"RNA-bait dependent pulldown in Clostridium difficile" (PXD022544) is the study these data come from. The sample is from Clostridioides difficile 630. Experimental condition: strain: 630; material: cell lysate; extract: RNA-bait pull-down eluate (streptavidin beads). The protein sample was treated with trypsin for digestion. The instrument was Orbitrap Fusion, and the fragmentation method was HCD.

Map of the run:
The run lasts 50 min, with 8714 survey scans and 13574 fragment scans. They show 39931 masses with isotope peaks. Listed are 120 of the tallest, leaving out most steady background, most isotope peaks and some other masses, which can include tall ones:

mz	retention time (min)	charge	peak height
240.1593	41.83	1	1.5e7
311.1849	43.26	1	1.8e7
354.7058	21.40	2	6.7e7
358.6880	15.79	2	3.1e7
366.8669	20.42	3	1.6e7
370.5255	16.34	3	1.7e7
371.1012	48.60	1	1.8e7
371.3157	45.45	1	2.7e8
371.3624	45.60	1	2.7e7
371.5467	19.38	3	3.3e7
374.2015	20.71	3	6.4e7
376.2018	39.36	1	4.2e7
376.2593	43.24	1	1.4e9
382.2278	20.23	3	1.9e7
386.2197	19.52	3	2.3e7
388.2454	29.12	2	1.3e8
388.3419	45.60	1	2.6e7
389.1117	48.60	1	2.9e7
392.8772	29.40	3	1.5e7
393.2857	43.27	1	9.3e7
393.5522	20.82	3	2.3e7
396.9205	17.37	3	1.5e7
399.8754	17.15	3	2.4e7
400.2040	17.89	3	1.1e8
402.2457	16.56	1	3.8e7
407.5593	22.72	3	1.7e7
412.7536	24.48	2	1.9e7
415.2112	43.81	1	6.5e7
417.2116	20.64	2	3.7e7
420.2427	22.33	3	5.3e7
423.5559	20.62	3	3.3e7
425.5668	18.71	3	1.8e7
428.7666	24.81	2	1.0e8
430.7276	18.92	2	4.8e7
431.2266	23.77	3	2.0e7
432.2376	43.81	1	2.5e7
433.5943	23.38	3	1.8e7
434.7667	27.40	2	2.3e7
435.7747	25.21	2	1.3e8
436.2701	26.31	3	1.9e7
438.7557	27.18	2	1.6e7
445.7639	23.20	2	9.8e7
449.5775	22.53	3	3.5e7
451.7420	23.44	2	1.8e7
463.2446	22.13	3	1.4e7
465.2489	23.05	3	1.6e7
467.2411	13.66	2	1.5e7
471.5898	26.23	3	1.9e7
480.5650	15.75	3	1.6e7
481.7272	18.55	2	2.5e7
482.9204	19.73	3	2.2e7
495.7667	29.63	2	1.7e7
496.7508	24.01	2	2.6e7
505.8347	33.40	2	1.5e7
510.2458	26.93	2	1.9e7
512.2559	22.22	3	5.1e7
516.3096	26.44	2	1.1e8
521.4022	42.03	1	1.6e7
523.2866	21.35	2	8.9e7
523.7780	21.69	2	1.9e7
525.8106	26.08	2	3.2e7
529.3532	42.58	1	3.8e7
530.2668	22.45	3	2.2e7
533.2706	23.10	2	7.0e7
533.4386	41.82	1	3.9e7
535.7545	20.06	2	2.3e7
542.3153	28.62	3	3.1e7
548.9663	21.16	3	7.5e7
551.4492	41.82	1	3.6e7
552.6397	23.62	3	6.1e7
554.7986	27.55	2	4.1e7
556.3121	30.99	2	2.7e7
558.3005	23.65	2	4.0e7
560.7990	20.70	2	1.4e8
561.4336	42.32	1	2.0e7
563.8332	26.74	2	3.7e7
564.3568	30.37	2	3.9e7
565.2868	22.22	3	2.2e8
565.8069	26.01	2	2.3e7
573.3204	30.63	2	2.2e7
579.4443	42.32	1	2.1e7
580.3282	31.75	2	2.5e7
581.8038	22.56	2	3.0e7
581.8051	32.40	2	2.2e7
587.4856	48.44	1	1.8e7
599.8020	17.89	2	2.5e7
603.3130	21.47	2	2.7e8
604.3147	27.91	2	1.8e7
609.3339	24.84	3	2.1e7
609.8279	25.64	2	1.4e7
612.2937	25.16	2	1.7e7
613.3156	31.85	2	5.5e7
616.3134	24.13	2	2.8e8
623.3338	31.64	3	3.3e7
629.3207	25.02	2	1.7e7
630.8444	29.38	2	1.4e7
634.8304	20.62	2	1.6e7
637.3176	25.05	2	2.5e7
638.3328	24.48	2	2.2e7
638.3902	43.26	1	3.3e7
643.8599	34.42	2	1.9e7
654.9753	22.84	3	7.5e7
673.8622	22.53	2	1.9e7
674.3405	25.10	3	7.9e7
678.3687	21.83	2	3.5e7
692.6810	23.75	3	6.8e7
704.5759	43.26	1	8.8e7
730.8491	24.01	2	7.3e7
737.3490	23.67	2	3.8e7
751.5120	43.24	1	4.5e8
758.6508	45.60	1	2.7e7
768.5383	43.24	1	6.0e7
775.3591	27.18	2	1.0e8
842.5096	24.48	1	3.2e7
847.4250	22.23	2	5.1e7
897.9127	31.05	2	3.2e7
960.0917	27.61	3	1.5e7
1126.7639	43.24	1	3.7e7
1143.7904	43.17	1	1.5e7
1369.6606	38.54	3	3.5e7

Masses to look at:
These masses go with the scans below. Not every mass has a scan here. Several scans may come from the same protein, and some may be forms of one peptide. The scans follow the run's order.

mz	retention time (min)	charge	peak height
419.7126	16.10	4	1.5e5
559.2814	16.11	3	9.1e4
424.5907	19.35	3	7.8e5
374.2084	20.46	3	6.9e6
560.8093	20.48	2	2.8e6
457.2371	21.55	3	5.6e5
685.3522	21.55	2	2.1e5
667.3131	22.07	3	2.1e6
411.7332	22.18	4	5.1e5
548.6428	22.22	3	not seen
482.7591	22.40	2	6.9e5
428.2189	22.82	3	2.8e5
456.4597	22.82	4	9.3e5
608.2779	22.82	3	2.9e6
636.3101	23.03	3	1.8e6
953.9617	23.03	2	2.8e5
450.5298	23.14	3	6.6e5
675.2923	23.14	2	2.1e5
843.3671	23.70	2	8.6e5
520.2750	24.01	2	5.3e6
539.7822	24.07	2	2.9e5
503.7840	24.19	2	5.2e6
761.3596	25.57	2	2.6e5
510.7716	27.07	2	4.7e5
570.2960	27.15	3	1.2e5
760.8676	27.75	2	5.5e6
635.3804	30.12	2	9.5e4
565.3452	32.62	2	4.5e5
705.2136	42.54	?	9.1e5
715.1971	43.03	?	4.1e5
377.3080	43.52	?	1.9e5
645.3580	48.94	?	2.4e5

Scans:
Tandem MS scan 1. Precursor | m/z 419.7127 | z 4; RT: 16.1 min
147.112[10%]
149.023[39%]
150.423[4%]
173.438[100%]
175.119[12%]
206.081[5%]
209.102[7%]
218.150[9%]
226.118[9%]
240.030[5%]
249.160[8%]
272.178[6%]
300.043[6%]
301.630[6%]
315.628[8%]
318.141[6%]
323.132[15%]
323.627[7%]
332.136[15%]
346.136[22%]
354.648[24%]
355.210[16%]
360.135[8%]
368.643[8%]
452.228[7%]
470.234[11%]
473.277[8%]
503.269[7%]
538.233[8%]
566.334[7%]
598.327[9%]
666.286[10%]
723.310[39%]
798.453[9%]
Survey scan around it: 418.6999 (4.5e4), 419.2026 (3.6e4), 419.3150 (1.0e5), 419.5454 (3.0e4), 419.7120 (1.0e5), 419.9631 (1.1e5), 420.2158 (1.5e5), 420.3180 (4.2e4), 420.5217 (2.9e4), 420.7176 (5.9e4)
Interpreted peaks: y1 at 147.112; y2 at 218.150; y3 at 355.210; y4 at 470.234; y5 at 598.327; y7 at 798.453; y4-H2O at 452.228; a2 at 249.160
Interpretation: IYDDKNESIKDHAK
Conf.: 90%
Source protein: Phage-related cell wall hydrolase (CD630_21870, Q185X5)

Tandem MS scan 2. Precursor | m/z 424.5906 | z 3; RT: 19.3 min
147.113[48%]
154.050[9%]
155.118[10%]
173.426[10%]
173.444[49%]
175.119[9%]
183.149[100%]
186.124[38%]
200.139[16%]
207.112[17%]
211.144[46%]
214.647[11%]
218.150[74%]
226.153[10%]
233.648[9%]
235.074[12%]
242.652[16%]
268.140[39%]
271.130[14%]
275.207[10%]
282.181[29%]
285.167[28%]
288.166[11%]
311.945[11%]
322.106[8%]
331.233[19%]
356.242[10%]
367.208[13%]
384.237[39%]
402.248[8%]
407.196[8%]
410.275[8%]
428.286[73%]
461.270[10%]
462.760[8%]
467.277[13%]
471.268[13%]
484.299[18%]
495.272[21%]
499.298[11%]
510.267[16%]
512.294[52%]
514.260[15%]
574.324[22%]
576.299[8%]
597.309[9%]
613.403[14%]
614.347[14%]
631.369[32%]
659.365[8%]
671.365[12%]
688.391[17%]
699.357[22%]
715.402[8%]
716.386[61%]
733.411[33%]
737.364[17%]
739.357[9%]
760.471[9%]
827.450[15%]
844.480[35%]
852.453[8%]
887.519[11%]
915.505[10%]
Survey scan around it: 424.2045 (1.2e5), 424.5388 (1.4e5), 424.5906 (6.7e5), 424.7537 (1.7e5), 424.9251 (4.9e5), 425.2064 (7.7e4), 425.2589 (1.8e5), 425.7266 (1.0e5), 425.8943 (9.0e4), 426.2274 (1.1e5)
Interpreted peaks: y1 at 147.113; y2 at 218.150; y3 at 331.233; y4 at 428.286; y4++ at 214.647; y6 at 613.403; y7 at 760.471; b2 at 285.167; b3 at 384.237; b4 at 512.294; b5 at 659.365; b6 at 716.386; b7 at 844.480; b8++ at 471.268; y2-H2O at 200.139; y4-H2O at 410.275; b2-NH3 at 268.140; b3-NH3 at 367.208; b4-NH3 at 495.272; b6-NH3 at 699.357; b7-NH3 at 827.450; b8-NH3++ at 462.760; a3 at 356.242; a4 at 484.299; a5 at 631.369; a6 at 688.391; int PI-CO at 183.149; int GK at 186.124; int PI at 211.144; int KP at 226.153; int PIA at 282.181
Interpretation: QRVQFGKPIAK
Conf.: 99%
Source protein: Acyl-CoA dehydrogenase, short-chain specific (acdB, Q188I5)

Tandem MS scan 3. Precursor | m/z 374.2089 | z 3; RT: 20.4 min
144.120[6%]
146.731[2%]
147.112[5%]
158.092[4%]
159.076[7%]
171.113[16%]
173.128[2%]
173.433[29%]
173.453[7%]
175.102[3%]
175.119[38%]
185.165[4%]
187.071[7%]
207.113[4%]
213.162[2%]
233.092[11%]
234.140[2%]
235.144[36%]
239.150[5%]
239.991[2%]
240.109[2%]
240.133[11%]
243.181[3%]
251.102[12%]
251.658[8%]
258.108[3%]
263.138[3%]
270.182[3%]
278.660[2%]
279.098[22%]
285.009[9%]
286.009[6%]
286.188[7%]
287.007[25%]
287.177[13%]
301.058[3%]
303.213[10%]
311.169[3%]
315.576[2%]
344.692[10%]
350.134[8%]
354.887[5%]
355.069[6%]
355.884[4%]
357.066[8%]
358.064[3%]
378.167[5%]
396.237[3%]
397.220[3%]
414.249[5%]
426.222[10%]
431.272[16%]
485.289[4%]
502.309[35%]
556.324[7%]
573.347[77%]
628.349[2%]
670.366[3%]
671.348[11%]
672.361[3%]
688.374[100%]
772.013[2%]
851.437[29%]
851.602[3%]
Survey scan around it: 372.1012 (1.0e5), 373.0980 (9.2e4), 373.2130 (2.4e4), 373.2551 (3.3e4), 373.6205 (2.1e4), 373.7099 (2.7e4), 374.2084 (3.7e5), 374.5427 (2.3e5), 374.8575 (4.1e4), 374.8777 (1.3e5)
Interpreted peaks: y1 at 175.119; y2 at 303.213; y3 at 431.272; y4 at 502.309; y4++ at 251.658; y5 at 573.347; y5++ at 287.177; y6 at 688.374; y6++ at 344.692; y7 at 851.437; y7++ at 426.222; b2 at 171.113; b3 at 270.182; y1-NH3 at 158.092; y2-NH3 at 286.188; y3-NH3 at 414.249; y5-NH3 at 556.324; y6-H2O at 670.366; y6-NH3 at 671.348; int DA-CO at 159.076; int LV-CO at 185.165; int DA at 187.071; int LV at 213.162; int VY-CO at 235.144; int YD-CO at 251.102; int DAA at 258.108; int VY at 263.138; int YD at 279.098; int YDA at 350.134; int VYD at 378.167
Interpretation: GLVYDAAQKR
Conf.: 99%
Source protein: Acyl-CoA dehydrogenase, short-chain specific (acdB, Q188I5)

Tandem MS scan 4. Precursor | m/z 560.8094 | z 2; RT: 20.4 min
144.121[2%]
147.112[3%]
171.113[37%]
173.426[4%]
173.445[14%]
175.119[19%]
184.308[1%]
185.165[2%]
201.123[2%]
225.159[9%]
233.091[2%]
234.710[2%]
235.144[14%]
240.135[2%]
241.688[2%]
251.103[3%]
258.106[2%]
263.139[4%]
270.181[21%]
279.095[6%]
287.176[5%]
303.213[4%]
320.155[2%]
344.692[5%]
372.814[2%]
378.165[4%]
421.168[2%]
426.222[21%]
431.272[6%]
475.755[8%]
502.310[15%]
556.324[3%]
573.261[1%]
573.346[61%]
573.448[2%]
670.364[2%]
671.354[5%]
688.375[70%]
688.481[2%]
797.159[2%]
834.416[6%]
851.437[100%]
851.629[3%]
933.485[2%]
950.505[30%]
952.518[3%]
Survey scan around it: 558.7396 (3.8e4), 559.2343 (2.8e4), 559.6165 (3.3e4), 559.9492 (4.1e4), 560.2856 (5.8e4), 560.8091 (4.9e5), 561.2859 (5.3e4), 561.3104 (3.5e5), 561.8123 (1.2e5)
Same neutral mass as scan 3, at another charge and at about the same time. Shared peaks include scan 3's y3, y4, y5, y5++, y6, y6++, y7 and y7++.
Interpreted peaks: y1 at 175.119; y2 at 303.213; y3 at 431.272; y4 at 502.310; y5 at 573.346; y5++ at 287.176; y6 at 688.375; y6++ at 344.692; y7 at 851.437; y7++ at 426.222; y8 at 950.505; y8++ at 475.755; b2 at 171.113; b3 at 270.181; y5-NH3 at 556.324; y6-H2O at 670.364; y7-NH3 at 834.416; y8-NH3 at 933.485; int VY-CO at 235.144; int YD-CO at 251.103; int DAA at 258.106; int VY at 263.139; int YD at 279.095; int VYD at 378.165; int YDAA at 421.168
Interpretation: GLVYDAAQKR
Conf.: 99%
Source protein: Acyl-CoA dehydrogenase, short-chain specific (acdB, Q188I5)

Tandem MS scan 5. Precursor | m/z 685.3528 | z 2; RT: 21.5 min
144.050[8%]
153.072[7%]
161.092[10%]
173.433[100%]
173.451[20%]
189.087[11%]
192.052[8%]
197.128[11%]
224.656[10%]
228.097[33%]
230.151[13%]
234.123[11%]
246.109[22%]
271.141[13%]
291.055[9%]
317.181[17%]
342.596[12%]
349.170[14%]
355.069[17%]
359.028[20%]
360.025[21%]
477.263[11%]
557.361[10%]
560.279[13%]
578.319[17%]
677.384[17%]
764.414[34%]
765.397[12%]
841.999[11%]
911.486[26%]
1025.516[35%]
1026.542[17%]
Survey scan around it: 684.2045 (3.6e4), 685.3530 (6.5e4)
Interpreted peaks: y3 at 349.170; y4 at 477.263; y5 at 578.319; y6 at 677.384; y7 at 764.414; y8 at 911.486; y9 at 1025.516; b2 at 189.087; b3 at 246.109; b3-H2O at 228.097; a2 at 161.092; int GVN at 271.141; int TKS at 317.181
Interpretation: TSGVNFSVTKSDK
Conf.: 99%
Source protein: Transcriptional regulator, TRAP family (CD630_31580, Q184Z7)

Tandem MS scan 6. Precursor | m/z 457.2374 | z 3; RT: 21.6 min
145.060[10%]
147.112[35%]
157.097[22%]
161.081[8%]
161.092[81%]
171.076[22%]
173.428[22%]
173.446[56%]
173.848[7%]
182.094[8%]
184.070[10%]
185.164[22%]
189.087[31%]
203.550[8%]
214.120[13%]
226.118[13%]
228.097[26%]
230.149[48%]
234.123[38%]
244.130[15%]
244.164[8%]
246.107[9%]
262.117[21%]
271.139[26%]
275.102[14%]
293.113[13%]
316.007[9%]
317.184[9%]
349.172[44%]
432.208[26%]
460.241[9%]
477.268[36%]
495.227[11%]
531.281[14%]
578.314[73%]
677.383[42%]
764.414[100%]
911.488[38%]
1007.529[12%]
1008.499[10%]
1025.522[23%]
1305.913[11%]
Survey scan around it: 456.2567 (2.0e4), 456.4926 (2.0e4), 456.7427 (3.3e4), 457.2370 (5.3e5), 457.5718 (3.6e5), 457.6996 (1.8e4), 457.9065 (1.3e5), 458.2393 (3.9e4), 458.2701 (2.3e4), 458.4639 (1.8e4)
The same neutral mass as scan 5, at another charge and at about the same time. Recurring here: scan 5's b3, y3, y4, y5, y6, y7, y8 and y9.
Interpreted peaks: y1 at 147.112; y3 at 349.172; y4 at 477.268; y5 at 578.314; y6 at 677.383; y7 at 764.414; y8 at 911.488; y9 at 1025.522; b2 at 189.087; b3 at 246.107; y2-H2O at 244.130; y4-NH3 at 460.241; y9-NH3 at 1008.499; b2-H2O at 171.076; b3-H2O at 228.097; a2 at 161.092; int SG at 145.060; int GV at 157.097; int VN at 214.120; int TK at 230.149; int NF-CO at 234.123; int NF at 262.117; int GVN at 271.139; int TKS at 317.184; int TKSD at 432.208
Interpretation: TSGVNFSVTKSDK
Conf.: 99%
Source protein: Transcriptional regulator, TRAP family (CD630_31580, Q184Z7)

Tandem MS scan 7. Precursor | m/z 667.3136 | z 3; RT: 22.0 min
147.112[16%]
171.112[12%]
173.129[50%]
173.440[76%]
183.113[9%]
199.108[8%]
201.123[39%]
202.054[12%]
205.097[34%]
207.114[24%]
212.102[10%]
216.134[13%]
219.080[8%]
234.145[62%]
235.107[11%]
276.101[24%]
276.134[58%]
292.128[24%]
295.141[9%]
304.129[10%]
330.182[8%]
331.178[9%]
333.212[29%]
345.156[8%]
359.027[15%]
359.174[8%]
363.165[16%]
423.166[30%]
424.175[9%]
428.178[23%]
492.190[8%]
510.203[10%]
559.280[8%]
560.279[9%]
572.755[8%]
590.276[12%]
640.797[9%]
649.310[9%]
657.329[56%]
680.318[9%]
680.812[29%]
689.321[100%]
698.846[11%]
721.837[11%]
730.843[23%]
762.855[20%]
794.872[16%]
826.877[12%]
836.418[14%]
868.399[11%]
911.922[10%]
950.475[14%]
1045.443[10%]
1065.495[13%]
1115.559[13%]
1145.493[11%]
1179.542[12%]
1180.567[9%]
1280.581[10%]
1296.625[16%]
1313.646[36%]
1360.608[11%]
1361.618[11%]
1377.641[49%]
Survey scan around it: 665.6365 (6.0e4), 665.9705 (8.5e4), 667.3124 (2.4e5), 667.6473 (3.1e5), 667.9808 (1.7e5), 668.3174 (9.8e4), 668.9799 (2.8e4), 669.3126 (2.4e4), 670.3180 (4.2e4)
Interpreted peaks: y1 at 147.112; y2 at 234.145; y3 at 333.212; y7 at 836.418; y8 at 950.475; y9 at 1065.495; y10 at 1179.542; y10++ at 590.276; y11 at 1280.581; y11++ at 640.797; y12 at 1377.641; y12++ at 689.321; y13++ at 762.855; y15++ at 826.877; b2 at 201.123; y2-H2O at 216.134; y12-CH4SO at 1313.646; y12-NH3 at 1360.608; y12-CH4SO++ at 657.329; y12-H2O++ at 680.318; y12-NH3++ at 680.812; y13-CH4SO++ at 730.843; y15-CH4SO++ at 794.872; b2-H2O at 183.113; b3-H2O at 330.182; a2 at 173.129; int PT-CO at 171.112; int PT at 199.108; int FG at 205.097; int SF-CO at 207.114; int AM[Oxidation] at 219.080; int SF at 235.107; int GAM[Oxidation] at 276.101; int FGA at 276.134; int SFG at 292.128; int SFGA at 363.165; int FGAM[Oxidation] at 423.166; int PTND at 428.178; y12-NH3 iso1 at 1361.618
Interpretation: LSFGAM[Oxidation]PTNDNM[Oxidation]NNKVSK
Conf.: 99%
Source protein: Transcriptional regulator, TRAP family (CD630_31580, Q184Z7)

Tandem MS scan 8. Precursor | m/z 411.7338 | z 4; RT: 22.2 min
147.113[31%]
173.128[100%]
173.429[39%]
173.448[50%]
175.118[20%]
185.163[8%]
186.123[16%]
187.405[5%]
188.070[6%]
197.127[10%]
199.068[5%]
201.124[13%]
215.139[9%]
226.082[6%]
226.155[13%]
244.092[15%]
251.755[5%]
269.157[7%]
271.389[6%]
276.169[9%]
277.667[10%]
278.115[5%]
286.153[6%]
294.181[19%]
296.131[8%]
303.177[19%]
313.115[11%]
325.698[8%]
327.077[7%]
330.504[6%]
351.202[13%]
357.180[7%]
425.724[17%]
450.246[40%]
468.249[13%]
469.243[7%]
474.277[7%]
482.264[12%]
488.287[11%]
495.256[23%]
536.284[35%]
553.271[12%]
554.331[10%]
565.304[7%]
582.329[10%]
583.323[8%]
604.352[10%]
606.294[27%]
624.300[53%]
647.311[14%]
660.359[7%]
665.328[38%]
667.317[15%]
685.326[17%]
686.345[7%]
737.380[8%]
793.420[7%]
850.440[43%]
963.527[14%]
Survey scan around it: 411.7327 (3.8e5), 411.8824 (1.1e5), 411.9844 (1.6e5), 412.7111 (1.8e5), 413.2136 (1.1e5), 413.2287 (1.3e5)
Interpreted peaks: y1 at 147.113; y2 at 294.181; y3 at 351.202; y5 at 536.284; y6 at 665.328; y7 at 793.420; y8 at 850.440; y8++ at 425.724; y9 at 963.527; y9++ at 482.264; y12++ at 660.359; b2 at 197.127; y2-H2O at 276.169; y6-H2O at 647.311; int PKEN at 469.243
Interpretation: VPKENLLGKEGQGFK
Conf.: 99%
Source protein: Acyl-CoA dehydrogenase, short-chain specific (acdB, Q188I5)

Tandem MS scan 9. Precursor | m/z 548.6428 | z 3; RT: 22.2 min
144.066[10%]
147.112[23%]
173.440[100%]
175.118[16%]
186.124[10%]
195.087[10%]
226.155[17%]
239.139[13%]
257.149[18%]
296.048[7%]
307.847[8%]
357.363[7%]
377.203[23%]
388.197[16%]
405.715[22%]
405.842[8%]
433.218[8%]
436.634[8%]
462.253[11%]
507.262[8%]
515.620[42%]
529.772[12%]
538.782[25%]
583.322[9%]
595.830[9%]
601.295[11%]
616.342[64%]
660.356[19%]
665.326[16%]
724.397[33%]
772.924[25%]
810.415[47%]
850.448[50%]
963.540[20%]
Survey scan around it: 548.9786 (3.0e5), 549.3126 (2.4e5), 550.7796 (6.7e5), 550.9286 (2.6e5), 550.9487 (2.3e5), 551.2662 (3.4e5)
Same neutral mass as scan 8, in a different charge state and at about the same time. Shared peaks include scan 8's y1, y6, y8, y9 and y12++.
Interpreted peaks: y1 at 147.112; y6 at 665.326; y8 at 850.448; y9 at 963.540; y11++ at 595.830; y12++ at 660.356; y13++ at 724.397; y14++ at 772.924; y14+++ at 515.620; b11++ at 583.322
Interpretation: VPKENLLGKEGQGFK
Conf.: 99%
Source protein: Acyl-CoA dehydrogenase, short-chain specific (acdB, Q188I5)

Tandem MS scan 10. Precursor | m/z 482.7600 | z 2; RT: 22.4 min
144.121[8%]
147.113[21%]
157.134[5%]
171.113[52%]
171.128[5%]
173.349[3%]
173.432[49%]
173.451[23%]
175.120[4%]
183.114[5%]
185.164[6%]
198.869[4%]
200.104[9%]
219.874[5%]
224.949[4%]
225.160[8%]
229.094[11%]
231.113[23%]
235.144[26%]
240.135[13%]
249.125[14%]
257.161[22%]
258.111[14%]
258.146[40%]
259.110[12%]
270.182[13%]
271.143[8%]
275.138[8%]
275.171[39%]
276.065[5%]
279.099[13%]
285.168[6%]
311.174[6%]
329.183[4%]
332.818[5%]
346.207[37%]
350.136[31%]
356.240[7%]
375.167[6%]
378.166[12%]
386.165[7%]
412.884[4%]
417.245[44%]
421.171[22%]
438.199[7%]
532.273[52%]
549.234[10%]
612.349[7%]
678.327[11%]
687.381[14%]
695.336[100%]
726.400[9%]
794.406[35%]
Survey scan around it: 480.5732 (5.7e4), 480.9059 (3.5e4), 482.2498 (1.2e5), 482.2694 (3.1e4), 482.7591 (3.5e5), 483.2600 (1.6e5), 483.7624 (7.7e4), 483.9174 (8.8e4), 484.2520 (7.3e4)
Against scan 4, this peptide measures about 156.10 Da lighter. Shared peaks include that scan's b2 and b3. Moved by the same mass: scan 4's y2 to 147.113 (y1 here), y3 to 275.171 (y2 here), y4 to 346.207 (y3 here), y5 to 417.245 (y4 here), y6 to 532.273 (y5 here).
Interpreted peaks: y1 at 147.113; y2 at 275.171; y3 at 346.207; y4 at 417.245; y5 at 532.273; y6 at 695.336; y7 at 794.406; b2 at 171.113; b3 at 270.182; y2-H2O at 257.161; y2-NH3 at 258.146; y3-NH3 at 329.183; int AQ at 200.104; int DAA at 258.111; int YD at 279.099; int YDA at 350.136; int VYD at 378.166; int DAAQ at 386.165; int YDAA at 421.171
Interpretation: GLVYDAAQK
Conf.: 99%
Source protein: Acyl-CoA dehydrogenase, short-chain specific (acdB, Q188I5)

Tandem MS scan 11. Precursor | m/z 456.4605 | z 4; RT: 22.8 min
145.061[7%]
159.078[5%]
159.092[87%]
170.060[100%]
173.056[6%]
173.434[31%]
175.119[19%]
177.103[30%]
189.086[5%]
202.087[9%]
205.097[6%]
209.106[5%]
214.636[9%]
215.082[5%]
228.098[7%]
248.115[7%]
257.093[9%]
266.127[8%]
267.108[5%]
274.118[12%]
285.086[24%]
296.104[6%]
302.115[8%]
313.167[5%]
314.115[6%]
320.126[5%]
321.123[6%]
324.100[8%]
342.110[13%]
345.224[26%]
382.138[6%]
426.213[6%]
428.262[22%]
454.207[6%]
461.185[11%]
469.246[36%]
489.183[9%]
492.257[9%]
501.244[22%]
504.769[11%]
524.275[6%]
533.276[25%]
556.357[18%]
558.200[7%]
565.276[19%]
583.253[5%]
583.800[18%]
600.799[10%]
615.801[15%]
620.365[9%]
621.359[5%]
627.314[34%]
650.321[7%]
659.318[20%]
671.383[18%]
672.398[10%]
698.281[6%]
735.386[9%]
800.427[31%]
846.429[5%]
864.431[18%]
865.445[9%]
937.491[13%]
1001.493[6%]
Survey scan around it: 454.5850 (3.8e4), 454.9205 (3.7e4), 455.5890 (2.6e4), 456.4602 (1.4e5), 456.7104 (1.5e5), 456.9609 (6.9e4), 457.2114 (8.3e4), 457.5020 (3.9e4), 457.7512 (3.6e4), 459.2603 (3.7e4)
Interpreted peaks: y1 at 175.119; y3 at 345.224; y4 at 492.257; y5 at 620.365; y6 at 735.386; y7 at 864.431; y8 at 1001.493; y8++ at 501.244; y10++ at 565.276; y11++ at 615.801; y12++ at 659.318; b2 at 302.115; y4-CH4SO at 428.262; y5-CH4SO at 556.357; y6-CH4SO at 671.383; y7-CH4SO at 800.427; y7-H2O at 846.429; y8-CH4SO at 937.491; y8-CH4SO++ at 469.246; y10-CH4SO++ at 533.276; y11-CH4SO++ at 583.800; y12-CH4SO++ at 627.314; y12-H2O++ at 650.321; a2 at 274.118; int GAH at 266.127; int DGF at 320.126; int HED at 382.138; immonium W at 159.092
Interpretation: WDGFSTGAHEDKM[Oxidation]GIR
Conf.: 99%
Source protein: Acyl-CoA dehydrogenase, short-chain specific (acdB, Q188I5)

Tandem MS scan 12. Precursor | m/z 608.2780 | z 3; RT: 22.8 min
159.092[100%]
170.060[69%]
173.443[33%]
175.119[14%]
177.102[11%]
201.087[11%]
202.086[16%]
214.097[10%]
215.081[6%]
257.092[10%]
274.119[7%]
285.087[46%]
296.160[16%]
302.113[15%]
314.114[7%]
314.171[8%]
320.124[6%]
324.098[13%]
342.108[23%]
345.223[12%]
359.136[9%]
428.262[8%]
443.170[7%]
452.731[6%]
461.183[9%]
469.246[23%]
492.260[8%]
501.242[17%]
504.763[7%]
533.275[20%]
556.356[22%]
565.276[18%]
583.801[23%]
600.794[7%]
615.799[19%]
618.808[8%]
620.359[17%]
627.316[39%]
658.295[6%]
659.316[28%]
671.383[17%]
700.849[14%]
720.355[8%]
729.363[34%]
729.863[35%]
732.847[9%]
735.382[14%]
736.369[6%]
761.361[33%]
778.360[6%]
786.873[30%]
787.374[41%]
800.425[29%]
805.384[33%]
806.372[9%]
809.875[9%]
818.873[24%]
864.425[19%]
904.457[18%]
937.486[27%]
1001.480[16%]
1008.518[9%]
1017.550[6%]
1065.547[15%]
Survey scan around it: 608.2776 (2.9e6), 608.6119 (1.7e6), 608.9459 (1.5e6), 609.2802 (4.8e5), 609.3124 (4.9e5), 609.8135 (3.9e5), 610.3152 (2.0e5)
Same neutral mass as scan 11, in a different charge state and at about the same time. Recurring here: scan 11's y5, y6, y7, y8, y8++, y10++, y11++ and y12++.
Interpreted peaks: y1 at 175.119; y3 at 345.223; y4 at 492.260; y5 at 620.359; y6 at 735.382; y7 at 864.425; y8 at 1001.480; y8++ at 501.242; y10++ at 565.276; y11++ at 615.799; y12++ at 659.316; y13++ at 732.847; y14++ at 761.361; y15++ at 818.873; b2 at 302.113; b3 at 359.136; y4-CH4SO at 428.262; y5-CH4SO at 556.356; y6-CH4SO at 671.383; y7-CH4SO at 800.425; y8-CH4SO at 937.486; y8-CH4SO++ at 469.246; y9-CH4SO at 1008.518; y10-CH4SO at 1065.547; y10-CH4SO++ at 533.275; y11-CH4SO++ at 583.801; y12-CH4SO++ at 627.316; y13-CH4SO++ at 700.849; y14-CH4SO++ at 729.363; y15-CH4SO++ at 786.873; y15-H2O++ at 809.875; a2 at 274.119; int DGF at 320.124; immonium W at 159.092; y14-CH4SO++ iso1 at 729.863; y15-CH4SO++ iso1 at 787.374
Interpretation: WDGFSTGAHEDKM[Oxidation]GIR
Conf.: 99%
Source protein: Acyl-CoA dehydrogenase, short-chain specific (acdB, Q188I5)

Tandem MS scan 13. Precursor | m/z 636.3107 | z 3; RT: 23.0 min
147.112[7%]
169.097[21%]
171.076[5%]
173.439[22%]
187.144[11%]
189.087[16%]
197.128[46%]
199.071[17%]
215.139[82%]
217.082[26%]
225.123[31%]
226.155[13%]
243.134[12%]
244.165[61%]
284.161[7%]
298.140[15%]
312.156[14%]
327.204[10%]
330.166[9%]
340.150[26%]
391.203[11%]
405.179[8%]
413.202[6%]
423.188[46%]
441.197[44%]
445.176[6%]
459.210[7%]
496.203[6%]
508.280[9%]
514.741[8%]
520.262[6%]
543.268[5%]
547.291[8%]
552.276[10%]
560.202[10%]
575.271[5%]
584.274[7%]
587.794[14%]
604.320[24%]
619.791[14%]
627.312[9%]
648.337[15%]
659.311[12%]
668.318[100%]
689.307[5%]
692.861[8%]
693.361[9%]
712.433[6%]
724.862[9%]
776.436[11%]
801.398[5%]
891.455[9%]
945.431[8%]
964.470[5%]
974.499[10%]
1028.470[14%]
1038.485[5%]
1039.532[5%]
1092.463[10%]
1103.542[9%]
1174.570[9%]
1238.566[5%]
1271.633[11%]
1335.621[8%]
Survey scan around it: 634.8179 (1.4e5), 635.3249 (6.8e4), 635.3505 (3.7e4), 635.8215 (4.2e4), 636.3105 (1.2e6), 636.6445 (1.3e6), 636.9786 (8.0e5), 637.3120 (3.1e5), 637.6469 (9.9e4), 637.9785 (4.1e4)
Interpreted peaks: y1 at 147.112; y2 at 244.165; y3 at 391.203; y5 at 547.291; y6 at 648.337; y7 at 776.436; y8 at 891.455; y9 at 1038.485; y10++ at 584.274; y11 at 1238.566; y11++ at 619.791; y12 at 1335.621; y12++ at 668.318; y13++ at 724.862; b2 at 243.134; b4 at 459.210; y2-H2O at 226.155; y3-CH4SO at 327.204; y7-CH4SO at 712.433; y9-CH4SO at 974.499; y10-CH4SO at 1103.542; y10-CH4SO++ at 552.276; y10-H2O++ at 575.271; y11-CH4SO at 1174.570; y11-CH4SO++ at 587.794; y12-CH4SO at 1271.633; y12-H2O++ at 659.311; y13-CH4SO++ at 692.861; b2-H2O at 225.123; b3-H2O at 340.150; b4-H2O at 441.197; a2 at 215.139; a3 at 330.166; int PA at 169.097; int DT-CO at 189.087; int DT-H2O at 199.071; int DT at 217.082; int PAE at 298.140; int TGVM[Oxidation] at 405.179; int PAEM[Oxidation] at 445.176; int PAEM[Oxidation]D at 560.202; y13-CH4SO++ iso1 at 693.361
Interpretation: ELDTLPAEM[Oxidation]DKTGVM[Oxidation]PK
Conf.: 99%
Source protein: Acyl-CoA dehydrogenase, short-chain specific (acdB, Q188I5)

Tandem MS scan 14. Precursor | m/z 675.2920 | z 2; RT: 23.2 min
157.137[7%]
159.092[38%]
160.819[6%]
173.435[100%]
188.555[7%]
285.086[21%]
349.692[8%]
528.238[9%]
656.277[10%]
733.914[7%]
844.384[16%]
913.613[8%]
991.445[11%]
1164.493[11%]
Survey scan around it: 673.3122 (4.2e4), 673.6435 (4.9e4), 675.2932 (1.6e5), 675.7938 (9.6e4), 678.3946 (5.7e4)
Interpreted peaks: y4 at 528.238; y8 at 844.384; y9 at 991.445; immonium W at 159.092
Interpretation: WDGFSTGAHEDK
Conf.: 90%
Source protein: Acyl-CoA dehydrogenase, short-chain specific (acdB, Q188I5)

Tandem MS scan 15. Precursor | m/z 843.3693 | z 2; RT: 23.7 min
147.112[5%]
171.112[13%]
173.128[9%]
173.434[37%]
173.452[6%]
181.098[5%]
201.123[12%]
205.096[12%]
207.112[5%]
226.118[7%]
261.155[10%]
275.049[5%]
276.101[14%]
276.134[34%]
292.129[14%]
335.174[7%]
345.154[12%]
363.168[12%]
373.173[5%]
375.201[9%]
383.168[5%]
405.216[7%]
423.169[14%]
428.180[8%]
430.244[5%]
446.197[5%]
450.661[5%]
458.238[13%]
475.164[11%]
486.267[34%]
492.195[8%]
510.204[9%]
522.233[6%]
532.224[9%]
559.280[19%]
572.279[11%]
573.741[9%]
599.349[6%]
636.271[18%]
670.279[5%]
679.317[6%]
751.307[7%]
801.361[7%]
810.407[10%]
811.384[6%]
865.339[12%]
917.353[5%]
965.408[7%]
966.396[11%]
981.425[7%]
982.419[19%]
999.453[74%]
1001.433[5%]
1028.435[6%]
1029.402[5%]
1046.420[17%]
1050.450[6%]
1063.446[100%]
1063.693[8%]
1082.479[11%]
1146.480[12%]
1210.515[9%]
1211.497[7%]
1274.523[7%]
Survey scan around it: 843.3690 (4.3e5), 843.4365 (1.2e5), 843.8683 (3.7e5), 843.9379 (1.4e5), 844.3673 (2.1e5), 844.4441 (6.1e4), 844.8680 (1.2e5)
Compared with scan 7, the neutral mass is about 314.19 Da lighter. Shared peaks include that scan's b2 and y1. Moved by the same mass: scan 7's y7 to 522.233 (y4 here), y8 to 636.271 (y5 here), y9 to 751.307 (y6 here), y10 to 865.339 (y7 here), y11 to 966.396 (y8 here).
Interpreted peaks: y1 at 147.112; y2 at 261.155; y3 at 375.201; y4 at 522.233; y5 at 636.271; y6 at 751.307; y7 at 865.339; y8 at 966.396; y9 at 1063.446; y9++ at 532.224; b2 at 201.123; b4 at 405.216; b10 at 1050.450; y5-CH4SO at 572.279; y9-CH4SO at 999.453; y9-NH3 at 1046.420; b5-H2O at 458.238; b11-H2O at 1146.480; a2 at 173.128; int GAM[Oxidation] at 276.101; int FGA at 276.134; int SFG at 292.129; int SFGA at 363.168; int FGAM[Oxidation] at 423.169; int PTND at 428.180
Interpretation: LSFGAM[Oxidation]PTNDNM[Oxidation]NNK
Conf.: 99%
Source protein: Transcriptional regulator, TRAP family (CD630_31580, Q184Z7)

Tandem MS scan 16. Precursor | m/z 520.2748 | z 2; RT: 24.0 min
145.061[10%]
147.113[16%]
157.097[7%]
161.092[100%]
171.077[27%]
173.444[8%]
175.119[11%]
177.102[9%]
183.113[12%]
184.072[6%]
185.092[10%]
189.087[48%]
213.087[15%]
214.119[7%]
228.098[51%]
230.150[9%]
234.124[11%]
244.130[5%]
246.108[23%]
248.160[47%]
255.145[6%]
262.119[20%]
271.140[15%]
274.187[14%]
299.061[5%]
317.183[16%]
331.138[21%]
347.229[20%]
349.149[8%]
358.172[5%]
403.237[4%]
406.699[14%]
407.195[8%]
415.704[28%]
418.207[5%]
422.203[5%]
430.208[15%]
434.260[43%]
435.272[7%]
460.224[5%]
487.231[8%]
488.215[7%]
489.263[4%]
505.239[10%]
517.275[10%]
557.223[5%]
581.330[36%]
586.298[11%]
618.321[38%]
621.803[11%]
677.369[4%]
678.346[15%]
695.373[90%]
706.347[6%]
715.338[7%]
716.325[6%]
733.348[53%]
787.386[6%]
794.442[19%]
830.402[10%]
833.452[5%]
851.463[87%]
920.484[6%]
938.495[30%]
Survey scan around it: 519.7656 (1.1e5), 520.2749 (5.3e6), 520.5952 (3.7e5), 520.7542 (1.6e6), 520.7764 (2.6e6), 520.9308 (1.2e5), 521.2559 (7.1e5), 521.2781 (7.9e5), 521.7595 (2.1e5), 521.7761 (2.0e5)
Against scan 6, this peptide measures about 330.16 Da lighter. Recurring here: that scan's b2, b3 and y1. Shifted by that mass: scan 6's y5 to 248.160 (y2 here), y6 to 347.229 (y3 here), y7 to 434.260 (y4 here), y8 to 581.330 (y5 here), y9 to 695.373 (y6 here).
Interpreted peaks: y1 at 147.113; y2 at 248.160; y3 at 347.229; y4 at 434.260; y5 at 581.330; y6 at 695.373; y7 at 794.442; y8 at 851.463; y9 at 938.495; b2 at 189.087; b3 at 246.108; y2-H2O at 230.150; y6-NH3 at 678.346; y8-H2O at 833.452; y9-H2O at 920.484; b2-H2O at 171.077; b3-H2O at 228.098; a2 at 161.092; int SG at 145.061; int GV at 157.097; int VN at 214.119; int NF-CO at 234.124; int SGV at 244.130; int NF at 262.119; int GVN at 271.140; int NFS-H2O at 331.138; int NFS at 349.149; int SGVN at 358.172; int GVNF at 418.207
Interpretation: TSGVNFSVTK
Conf.: 99%
Source protein: Transcriptional regulator, TRAP family (CD630_31580, Q184Z7)

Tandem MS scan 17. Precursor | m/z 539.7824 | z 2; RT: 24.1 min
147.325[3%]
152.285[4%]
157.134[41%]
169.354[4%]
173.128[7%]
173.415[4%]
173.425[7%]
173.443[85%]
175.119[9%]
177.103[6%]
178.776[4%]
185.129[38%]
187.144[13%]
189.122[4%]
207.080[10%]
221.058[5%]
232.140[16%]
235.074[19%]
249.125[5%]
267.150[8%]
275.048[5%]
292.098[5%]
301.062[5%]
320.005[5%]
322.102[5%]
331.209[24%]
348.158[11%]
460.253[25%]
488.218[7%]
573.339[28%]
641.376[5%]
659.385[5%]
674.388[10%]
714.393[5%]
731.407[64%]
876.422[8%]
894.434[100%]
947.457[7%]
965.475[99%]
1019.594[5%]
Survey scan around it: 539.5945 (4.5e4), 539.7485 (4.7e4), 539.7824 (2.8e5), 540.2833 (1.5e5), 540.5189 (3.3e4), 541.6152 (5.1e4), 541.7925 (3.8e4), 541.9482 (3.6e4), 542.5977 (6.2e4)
Interpreted peaks: y1 at 175.119; y2 at 232.140; y3 at 331.209; y4 at 460.253; y5 at 573.339; y6 at 674.388; y7 at 731.407; y8 at 894.434; y9 at 965.475; b2 at 185.129; b3 at 348.158; y8-H2O at 876.422; y9-H2O at 947.457; b5-H2O at 488.218; a2 at 157.134; int AM[Dioxidation]-CO at 207.080; int M[Dioxidation]G at 221.058; int AM[Dioxidation] at 235.074; int AM[Dioxidation]G at 292.098
Interpretation: IAM[Dioxidation]GTLEVGR
Conf.: 90%
Source protein: Acyl-CoA dehydrogenase, short-chain specific (acdB, Q188I5)

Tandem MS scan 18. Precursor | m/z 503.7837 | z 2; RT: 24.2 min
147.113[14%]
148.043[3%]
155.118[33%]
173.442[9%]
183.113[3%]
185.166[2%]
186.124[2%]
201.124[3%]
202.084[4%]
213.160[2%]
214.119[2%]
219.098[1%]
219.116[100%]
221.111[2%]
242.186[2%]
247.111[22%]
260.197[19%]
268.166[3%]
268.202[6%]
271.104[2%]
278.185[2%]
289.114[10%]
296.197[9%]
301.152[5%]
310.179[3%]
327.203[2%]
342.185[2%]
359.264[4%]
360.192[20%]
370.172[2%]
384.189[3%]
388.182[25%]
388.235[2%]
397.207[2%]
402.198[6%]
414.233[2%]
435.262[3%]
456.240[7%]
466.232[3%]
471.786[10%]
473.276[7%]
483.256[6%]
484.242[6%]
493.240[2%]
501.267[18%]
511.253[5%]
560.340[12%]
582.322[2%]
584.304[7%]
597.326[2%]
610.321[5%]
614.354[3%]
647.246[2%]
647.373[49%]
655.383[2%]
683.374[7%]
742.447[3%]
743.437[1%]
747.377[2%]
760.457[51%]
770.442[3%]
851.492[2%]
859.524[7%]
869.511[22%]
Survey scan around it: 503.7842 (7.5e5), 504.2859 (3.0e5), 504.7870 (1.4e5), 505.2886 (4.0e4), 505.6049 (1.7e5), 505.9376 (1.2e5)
Interpreted peaks: y1 at 147.113; y2 at 260.197; y3 at 359.264; y5 at 560.340; y6 at 647.373; y7 at 760.457; y8 at 859.524; b2 at 247.111; b3 at 360.192; b7 at 747.377; y2-H2O at 242.186; y7-H2O at 742.447; b2-CH4SO at 183.113; b3-CH4SO at 296.197; b3-H2O at 342.185; b6-CH4SO at 584.304; b7-CH4SO at 683.374; a2 at 219.116; precursor-CH4SO++ at 471.786; int VI-CO at 185.166; int NV-CO at 186.124; int IS at 201.124; int SN at 202.084; int VI at 213.160; int NV at 214.119; int SSN-H2O at 271.104; int SSN at 289.114; int SNV at 301.152; int NVL at 327.203; int SSNV at 388.182; int ISSN at 402.198; int SNVL at 414.233
Interpretation: M[Oxidation]VISSNVLK
Conf.: 99%
Source protein: Acyl-CoA dehydrogenase, short-chain specific (acdB, Q188I5)

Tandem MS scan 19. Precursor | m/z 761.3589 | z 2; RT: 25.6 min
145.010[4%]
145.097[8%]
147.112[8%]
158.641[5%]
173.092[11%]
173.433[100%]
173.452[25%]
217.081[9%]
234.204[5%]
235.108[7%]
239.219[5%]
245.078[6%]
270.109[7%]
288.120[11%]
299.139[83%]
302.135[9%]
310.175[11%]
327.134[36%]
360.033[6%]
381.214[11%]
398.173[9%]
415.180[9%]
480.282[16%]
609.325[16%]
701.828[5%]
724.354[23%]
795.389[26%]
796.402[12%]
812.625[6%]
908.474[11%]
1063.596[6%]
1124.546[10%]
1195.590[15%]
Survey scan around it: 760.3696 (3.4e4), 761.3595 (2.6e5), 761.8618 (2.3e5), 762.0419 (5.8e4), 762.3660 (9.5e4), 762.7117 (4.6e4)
Interpreted peaks: y1 at 147.112; y2 at 310.175; y3 at 381.214; y4 at 480.282; y5 at 609.325; y6 at 724.354; y7 at 795.389; y8 at 908.474; y10 at 1124.546; y11 at 1195.590; b2 at 327.134; b3 at 398.173; a2 at 299.139; int SE at 217.081; int YA at 235.108; int N[Deamidated]E at 245.078; int ASE-H2O at 270.109; int ASE at 288.120; int AN[Deamidated]EV at 415.180
Interpretation: YYASEIAN[Deamidated]EVAYK
Conf.: 99%
Source protein: Acyl-CoA dehydrogenase, short-chain specific (acdB, Q188I5)

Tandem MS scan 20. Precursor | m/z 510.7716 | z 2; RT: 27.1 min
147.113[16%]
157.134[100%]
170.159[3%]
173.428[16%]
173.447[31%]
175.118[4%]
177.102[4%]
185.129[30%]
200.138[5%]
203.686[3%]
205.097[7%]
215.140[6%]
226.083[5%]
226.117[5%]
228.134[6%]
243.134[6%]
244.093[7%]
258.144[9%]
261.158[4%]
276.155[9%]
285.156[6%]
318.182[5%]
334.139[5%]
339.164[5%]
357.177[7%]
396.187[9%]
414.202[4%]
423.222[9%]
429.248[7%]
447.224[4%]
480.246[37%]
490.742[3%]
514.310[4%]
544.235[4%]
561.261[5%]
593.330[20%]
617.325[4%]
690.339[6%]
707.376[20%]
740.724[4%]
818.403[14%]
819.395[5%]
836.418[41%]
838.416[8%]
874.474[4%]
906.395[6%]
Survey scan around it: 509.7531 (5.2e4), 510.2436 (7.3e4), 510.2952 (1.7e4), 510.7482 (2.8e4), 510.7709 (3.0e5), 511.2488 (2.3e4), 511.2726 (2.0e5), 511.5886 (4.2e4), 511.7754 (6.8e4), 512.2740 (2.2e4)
Interpreted peaks: y1 at 147.113; y2 at 276.155; y3 at 423.222; y4 at 480.246; y5 at 593.330; y6 at 707.376; y7 at 836.418; b2 at 185.129; y2-H2O at 258.144; y6-NH3 at 690.339; y7-H2O at 818.403; y7-NH3 at 819.395; a2 at 157.134; int GF-CO at 177.102; int NL-CO at 200.138; int GF at 205.097; int LE-CO at 215.140; int EN-H2O at 226.083; int NL at 228.134; int LE at 243.134; int EN at 244.093; int NLG at 285.156; int LGF at 318.182; int GFE at 334.139; int LEN at 357.177; int ENLG at 414.202; int LGFE at 447.224
Interpretation: ALENLGFEK
Conf.: 99%
Source protein: Ribonucleoside-diphosphate reductase subunit beta (nrdF, Q184I6)

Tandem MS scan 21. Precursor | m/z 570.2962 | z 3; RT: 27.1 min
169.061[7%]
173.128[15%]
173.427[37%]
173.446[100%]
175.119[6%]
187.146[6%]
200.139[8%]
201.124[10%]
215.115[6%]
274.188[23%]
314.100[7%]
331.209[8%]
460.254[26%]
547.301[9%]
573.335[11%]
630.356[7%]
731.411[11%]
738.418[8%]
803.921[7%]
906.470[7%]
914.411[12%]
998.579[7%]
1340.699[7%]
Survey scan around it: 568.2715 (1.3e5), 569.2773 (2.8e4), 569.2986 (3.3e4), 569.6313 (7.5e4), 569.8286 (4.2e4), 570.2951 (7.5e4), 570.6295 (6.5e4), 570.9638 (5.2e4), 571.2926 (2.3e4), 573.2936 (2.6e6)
Compared with scan 17, this peptide measures about 630.32 Da heavier. Shared peaks include scan 17's y1, y3, y4, y5 and y7.
Interpreted peaks: y1 at 175.119; y3 at 331.209; y4 at 460.254; y5 at 573.335; y7 at 731.411; y2-NH3 at 215.115; b2-H2O at 169.061
Interpretation: EGQGFKIAM[Oxidation]GTLEVGR
Conf.: 90%
Source protein: Acyl-CoA dehydrogenase, short-chain specific (acdB, Q188I5)

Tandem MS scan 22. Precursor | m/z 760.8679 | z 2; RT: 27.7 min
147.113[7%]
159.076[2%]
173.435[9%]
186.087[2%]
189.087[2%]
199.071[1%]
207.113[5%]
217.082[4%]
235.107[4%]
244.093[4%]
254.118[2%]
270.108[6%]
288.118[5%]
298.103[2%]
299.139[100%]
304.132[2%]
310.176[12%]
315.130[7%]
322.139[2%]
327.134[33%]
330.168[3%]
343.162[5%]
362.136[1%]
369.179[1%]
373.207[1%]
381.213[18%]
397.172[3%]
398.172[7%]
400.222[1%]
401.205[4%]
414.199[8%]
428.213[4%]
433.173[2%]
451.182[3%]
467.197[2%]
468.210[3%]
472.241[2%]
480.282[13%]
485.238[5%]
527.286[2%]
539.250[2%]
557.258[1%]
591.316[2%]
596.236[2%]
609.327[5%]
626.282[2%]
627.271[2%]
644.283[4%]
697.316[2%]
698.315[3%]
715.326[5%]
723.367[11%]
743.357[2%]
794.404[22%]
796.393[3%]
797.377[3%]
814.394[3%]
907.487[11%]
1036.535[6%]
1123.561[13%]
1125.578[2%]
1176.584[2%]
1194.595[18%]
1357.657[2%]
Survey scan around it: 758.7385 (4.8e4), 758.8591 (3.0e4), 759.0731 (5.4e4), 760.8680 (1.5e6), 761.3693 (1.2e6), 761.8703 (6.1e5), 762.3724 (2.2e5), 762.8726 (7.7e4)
Against scan 19, this peptide measures about 0.98 Da lighter. Shared peaks include that scan's b2, b3, y1, y2, y3, y4 and y5. Shifted by that mass: that scan's y6 to 723.367, y7 to 794.404, y8 to 907.487, y10 to 1123.561, y11 to 1194.595.
Interpreted peaks: y1 at 147.113; y2 at 310.176; y3 at 381.213; y4 at 480.282; y5 at 609.327; y6 at 723.367; y7 at 794.404; y8 at 907.487; y9 at 1036.535; y10 at 1123.561; y11 at 1194.595; y12 at 1357.657; b2 at 327.134; b3 at 398.172; y5-H2O at 591.316; y11-H2O at 1176.584; b4-H2O at 467.197; b5-H2O at 596.236; a2 at 299.139; int AS at 159.076; int AN at 186.087; int SE-CO at 189.087; int SE-H2O at 199.071; int YA-CO at 207.113; int SE at 217.082; int YA at 235.107; int NE at 244.093; int ASE-H2O at 270.108; int ASE at 288.118; int YAS-H2O at 304.132; int ANE at 315.130; int YAS at 322.139; int SEI at 330.168; int NEV at 343.162; int ASEI at 401.205; int ANEV at 414.199; int EIAN at 428.213; int YASE at 451.182
Interpretation: YYASEIANEVAYK
Conf.: 99%
Source protein: Acyl-CoA dehydrogenase, short-chain specific (acdB, Q188I5)

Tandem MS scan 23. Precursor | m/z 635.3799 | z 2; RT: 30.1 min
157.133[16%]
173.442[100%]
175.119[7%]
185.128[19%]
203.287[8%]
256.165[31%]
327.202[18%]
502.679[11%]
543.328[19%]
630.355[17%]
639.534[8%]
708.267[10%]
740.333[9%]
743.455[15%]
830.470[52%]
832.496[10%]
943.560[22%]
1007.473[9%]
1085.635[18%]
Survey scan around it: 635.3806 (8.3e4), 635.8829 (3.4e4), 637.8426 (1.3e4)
Interpreted peaks: y1 at 175.119; y5 at 543.328; y6 at 630.355; y7 at 743.455; y8 at 830.470; y9 at 943.560; y11 at 1085.635; b2 at 185.128; b3 at 256.165; b4 at 327.202; a2 at 157.133
Interpretation: AIAAISLSGPTIR
Conf.: 99%
Source protein: Glycerol operon regulatory protein (CD630_24300, Q182B7)

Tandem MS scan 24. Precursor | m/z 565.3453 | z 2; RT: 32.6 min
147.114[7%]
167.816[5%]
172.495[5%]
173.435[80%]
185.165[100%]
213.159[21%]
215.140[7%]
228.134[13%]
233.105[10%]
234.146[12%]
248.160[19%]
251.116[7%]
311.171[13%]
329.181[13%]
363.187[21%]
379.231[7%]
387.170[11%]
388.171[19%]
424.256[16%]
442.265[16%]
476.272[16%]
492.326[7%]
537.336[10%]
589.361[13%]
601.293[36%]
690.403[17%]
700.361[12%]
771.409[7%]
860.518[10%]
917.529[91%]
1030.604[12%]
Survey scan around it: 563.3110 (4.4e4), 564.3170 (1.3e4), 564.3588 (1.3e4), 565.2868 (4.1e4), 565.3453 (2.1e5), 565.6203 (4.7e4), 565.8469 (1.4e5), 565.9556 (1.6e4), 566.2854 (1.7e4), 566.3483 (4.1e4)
Interpreted peaks: y1 at 147.114; y2 at 248.160; y3 at 363.187; y4 at 476.272; y5 at 589.361; y6 at 690.403; y8 at 860.518; y9 at 917.529; y10 at 1030.604; b2 at 213.159; a2 at 185.165; int LT at 215.140; int LGG at 228.134; int GGLT at 329.181
Interpretation: VLGGLTLLDTK
Conf.: 99%
Source protein: Ribonucleoside-diphosphate reductase subunit beta (nrdF, Q184I6)

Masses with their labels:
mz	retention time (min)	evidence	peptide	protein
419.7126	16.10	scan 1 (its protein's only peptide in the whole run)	IYDDKNESIKDHAK	Phage-related cell wall hydrolase (Q185X5) (rests on one peptide)
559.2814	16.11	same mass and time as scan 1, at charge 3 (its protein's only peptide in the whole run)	IYDDKNESIKDHAK	Phage-related cell wall hydrolase (Q185X5) (rests on one peptide)
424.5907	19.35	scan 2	QRVQFGKPIAK	acdB
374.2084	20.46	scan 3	GLVYDAAQKR	acdB
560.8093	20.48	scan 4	GLVYDAAQKR	acdB
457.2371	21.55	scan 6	TSGVNFSVTKSDK	Transcriptional regulator, TRAP family (Q184Z7)
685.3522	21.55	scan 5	TSGVNFSVTKSDK	Transcriptional regulator, TRAP family (Q184Z7)
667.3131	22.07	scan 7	LSFGAM[Oxidation]PTNDNM[Oxidation]NNKVSK	Transcriptional regulator, TRAP family (Q184Z7)
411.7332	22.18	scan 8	VPKENLLGKEGQGFK	acdB
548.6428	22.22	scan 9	VPKENLLGKEGQGFK	acdB
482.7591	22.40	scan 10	GLVYDAAQK	acdB
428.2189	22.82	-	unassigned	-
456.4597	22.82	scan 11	WDGFSTGAHEDKM[Oxidation]GIR	acdB
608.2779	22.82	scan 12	WDGFSTGAHEDKM[Oxidation]GIR	acdB
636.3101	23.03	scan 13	ELDTLPAEM[Oxidation]DKTGVM[Oxidation]PK	acdB
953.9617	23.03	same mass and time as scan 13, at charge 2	ELDTLPAEM[Oxidation]DKTGVM[Oxidation]PK	acdB
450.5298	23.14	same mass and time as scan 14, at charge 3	WDGFSTGAHEDK	acdB
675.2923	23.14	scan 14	WDGFSTGAHEDK	acdB
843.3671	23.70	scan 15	LSFGAM[Oxidation]PTNDNM[Oxidation]NNK	Transcriptional regulator, TRAP family (Q184Z7)
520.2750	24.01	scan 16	TSGVNFSVTK	Transcriptional regulator, TRAP family (Q184Z7)
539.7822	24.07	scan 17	IAM[Dioxidation]GTLEVGR	acdB
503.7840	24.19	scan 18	M[Oxidation]VISSNVLK	acdB
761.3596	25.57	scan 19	YYASEIAN[Deamidated]EVAYK	acdB
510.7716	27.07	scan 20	ALENLGFEK	nrdF
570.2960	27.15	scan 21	EGQGFKIAM[Oxidation]GTLEVGR	acdB
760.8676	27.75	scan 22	YYASEIANEVAYK	acdB
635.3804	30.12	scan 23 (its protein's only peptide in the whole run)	AIAAISLSGPTIR	Glycerol operon regulatory protein (Q182B7) (rests on one peptide)
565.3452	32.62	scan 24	VLGGLTLLDTK	nrdF
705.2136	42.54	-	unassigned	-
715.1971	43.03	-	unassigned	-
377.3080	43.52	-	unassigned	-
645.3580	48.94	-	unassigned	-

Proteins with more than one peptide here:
- Scans 2, 3, 4, 8, 9, 10, 11, 12, 13, 14, 17, 18, 19, 21 and 22: 11 peptides of Acyl-CoA dehydrogenase, short-chain specific (acdB, Q188I5). These scans cover residues 21-37, 188-203, 217-241, 265-275, 295-304, 319-331 and 369-377 of its 377 residues.
- Scans 5, 6, 7, 15 and 16: 4 peptides of Transcriptional regulator, TRAP family (CD630_31580, Q184Z7). These scans cover residues 210-222 and 256-273 of its 275 residues.
- Scans 20 and 24: 2 peptides of Ribonucleoside-diphosphate reductase subunit beta (nrdF, Q184I6). These scans cover residues 62-72 and 268-276 of its 323 residues.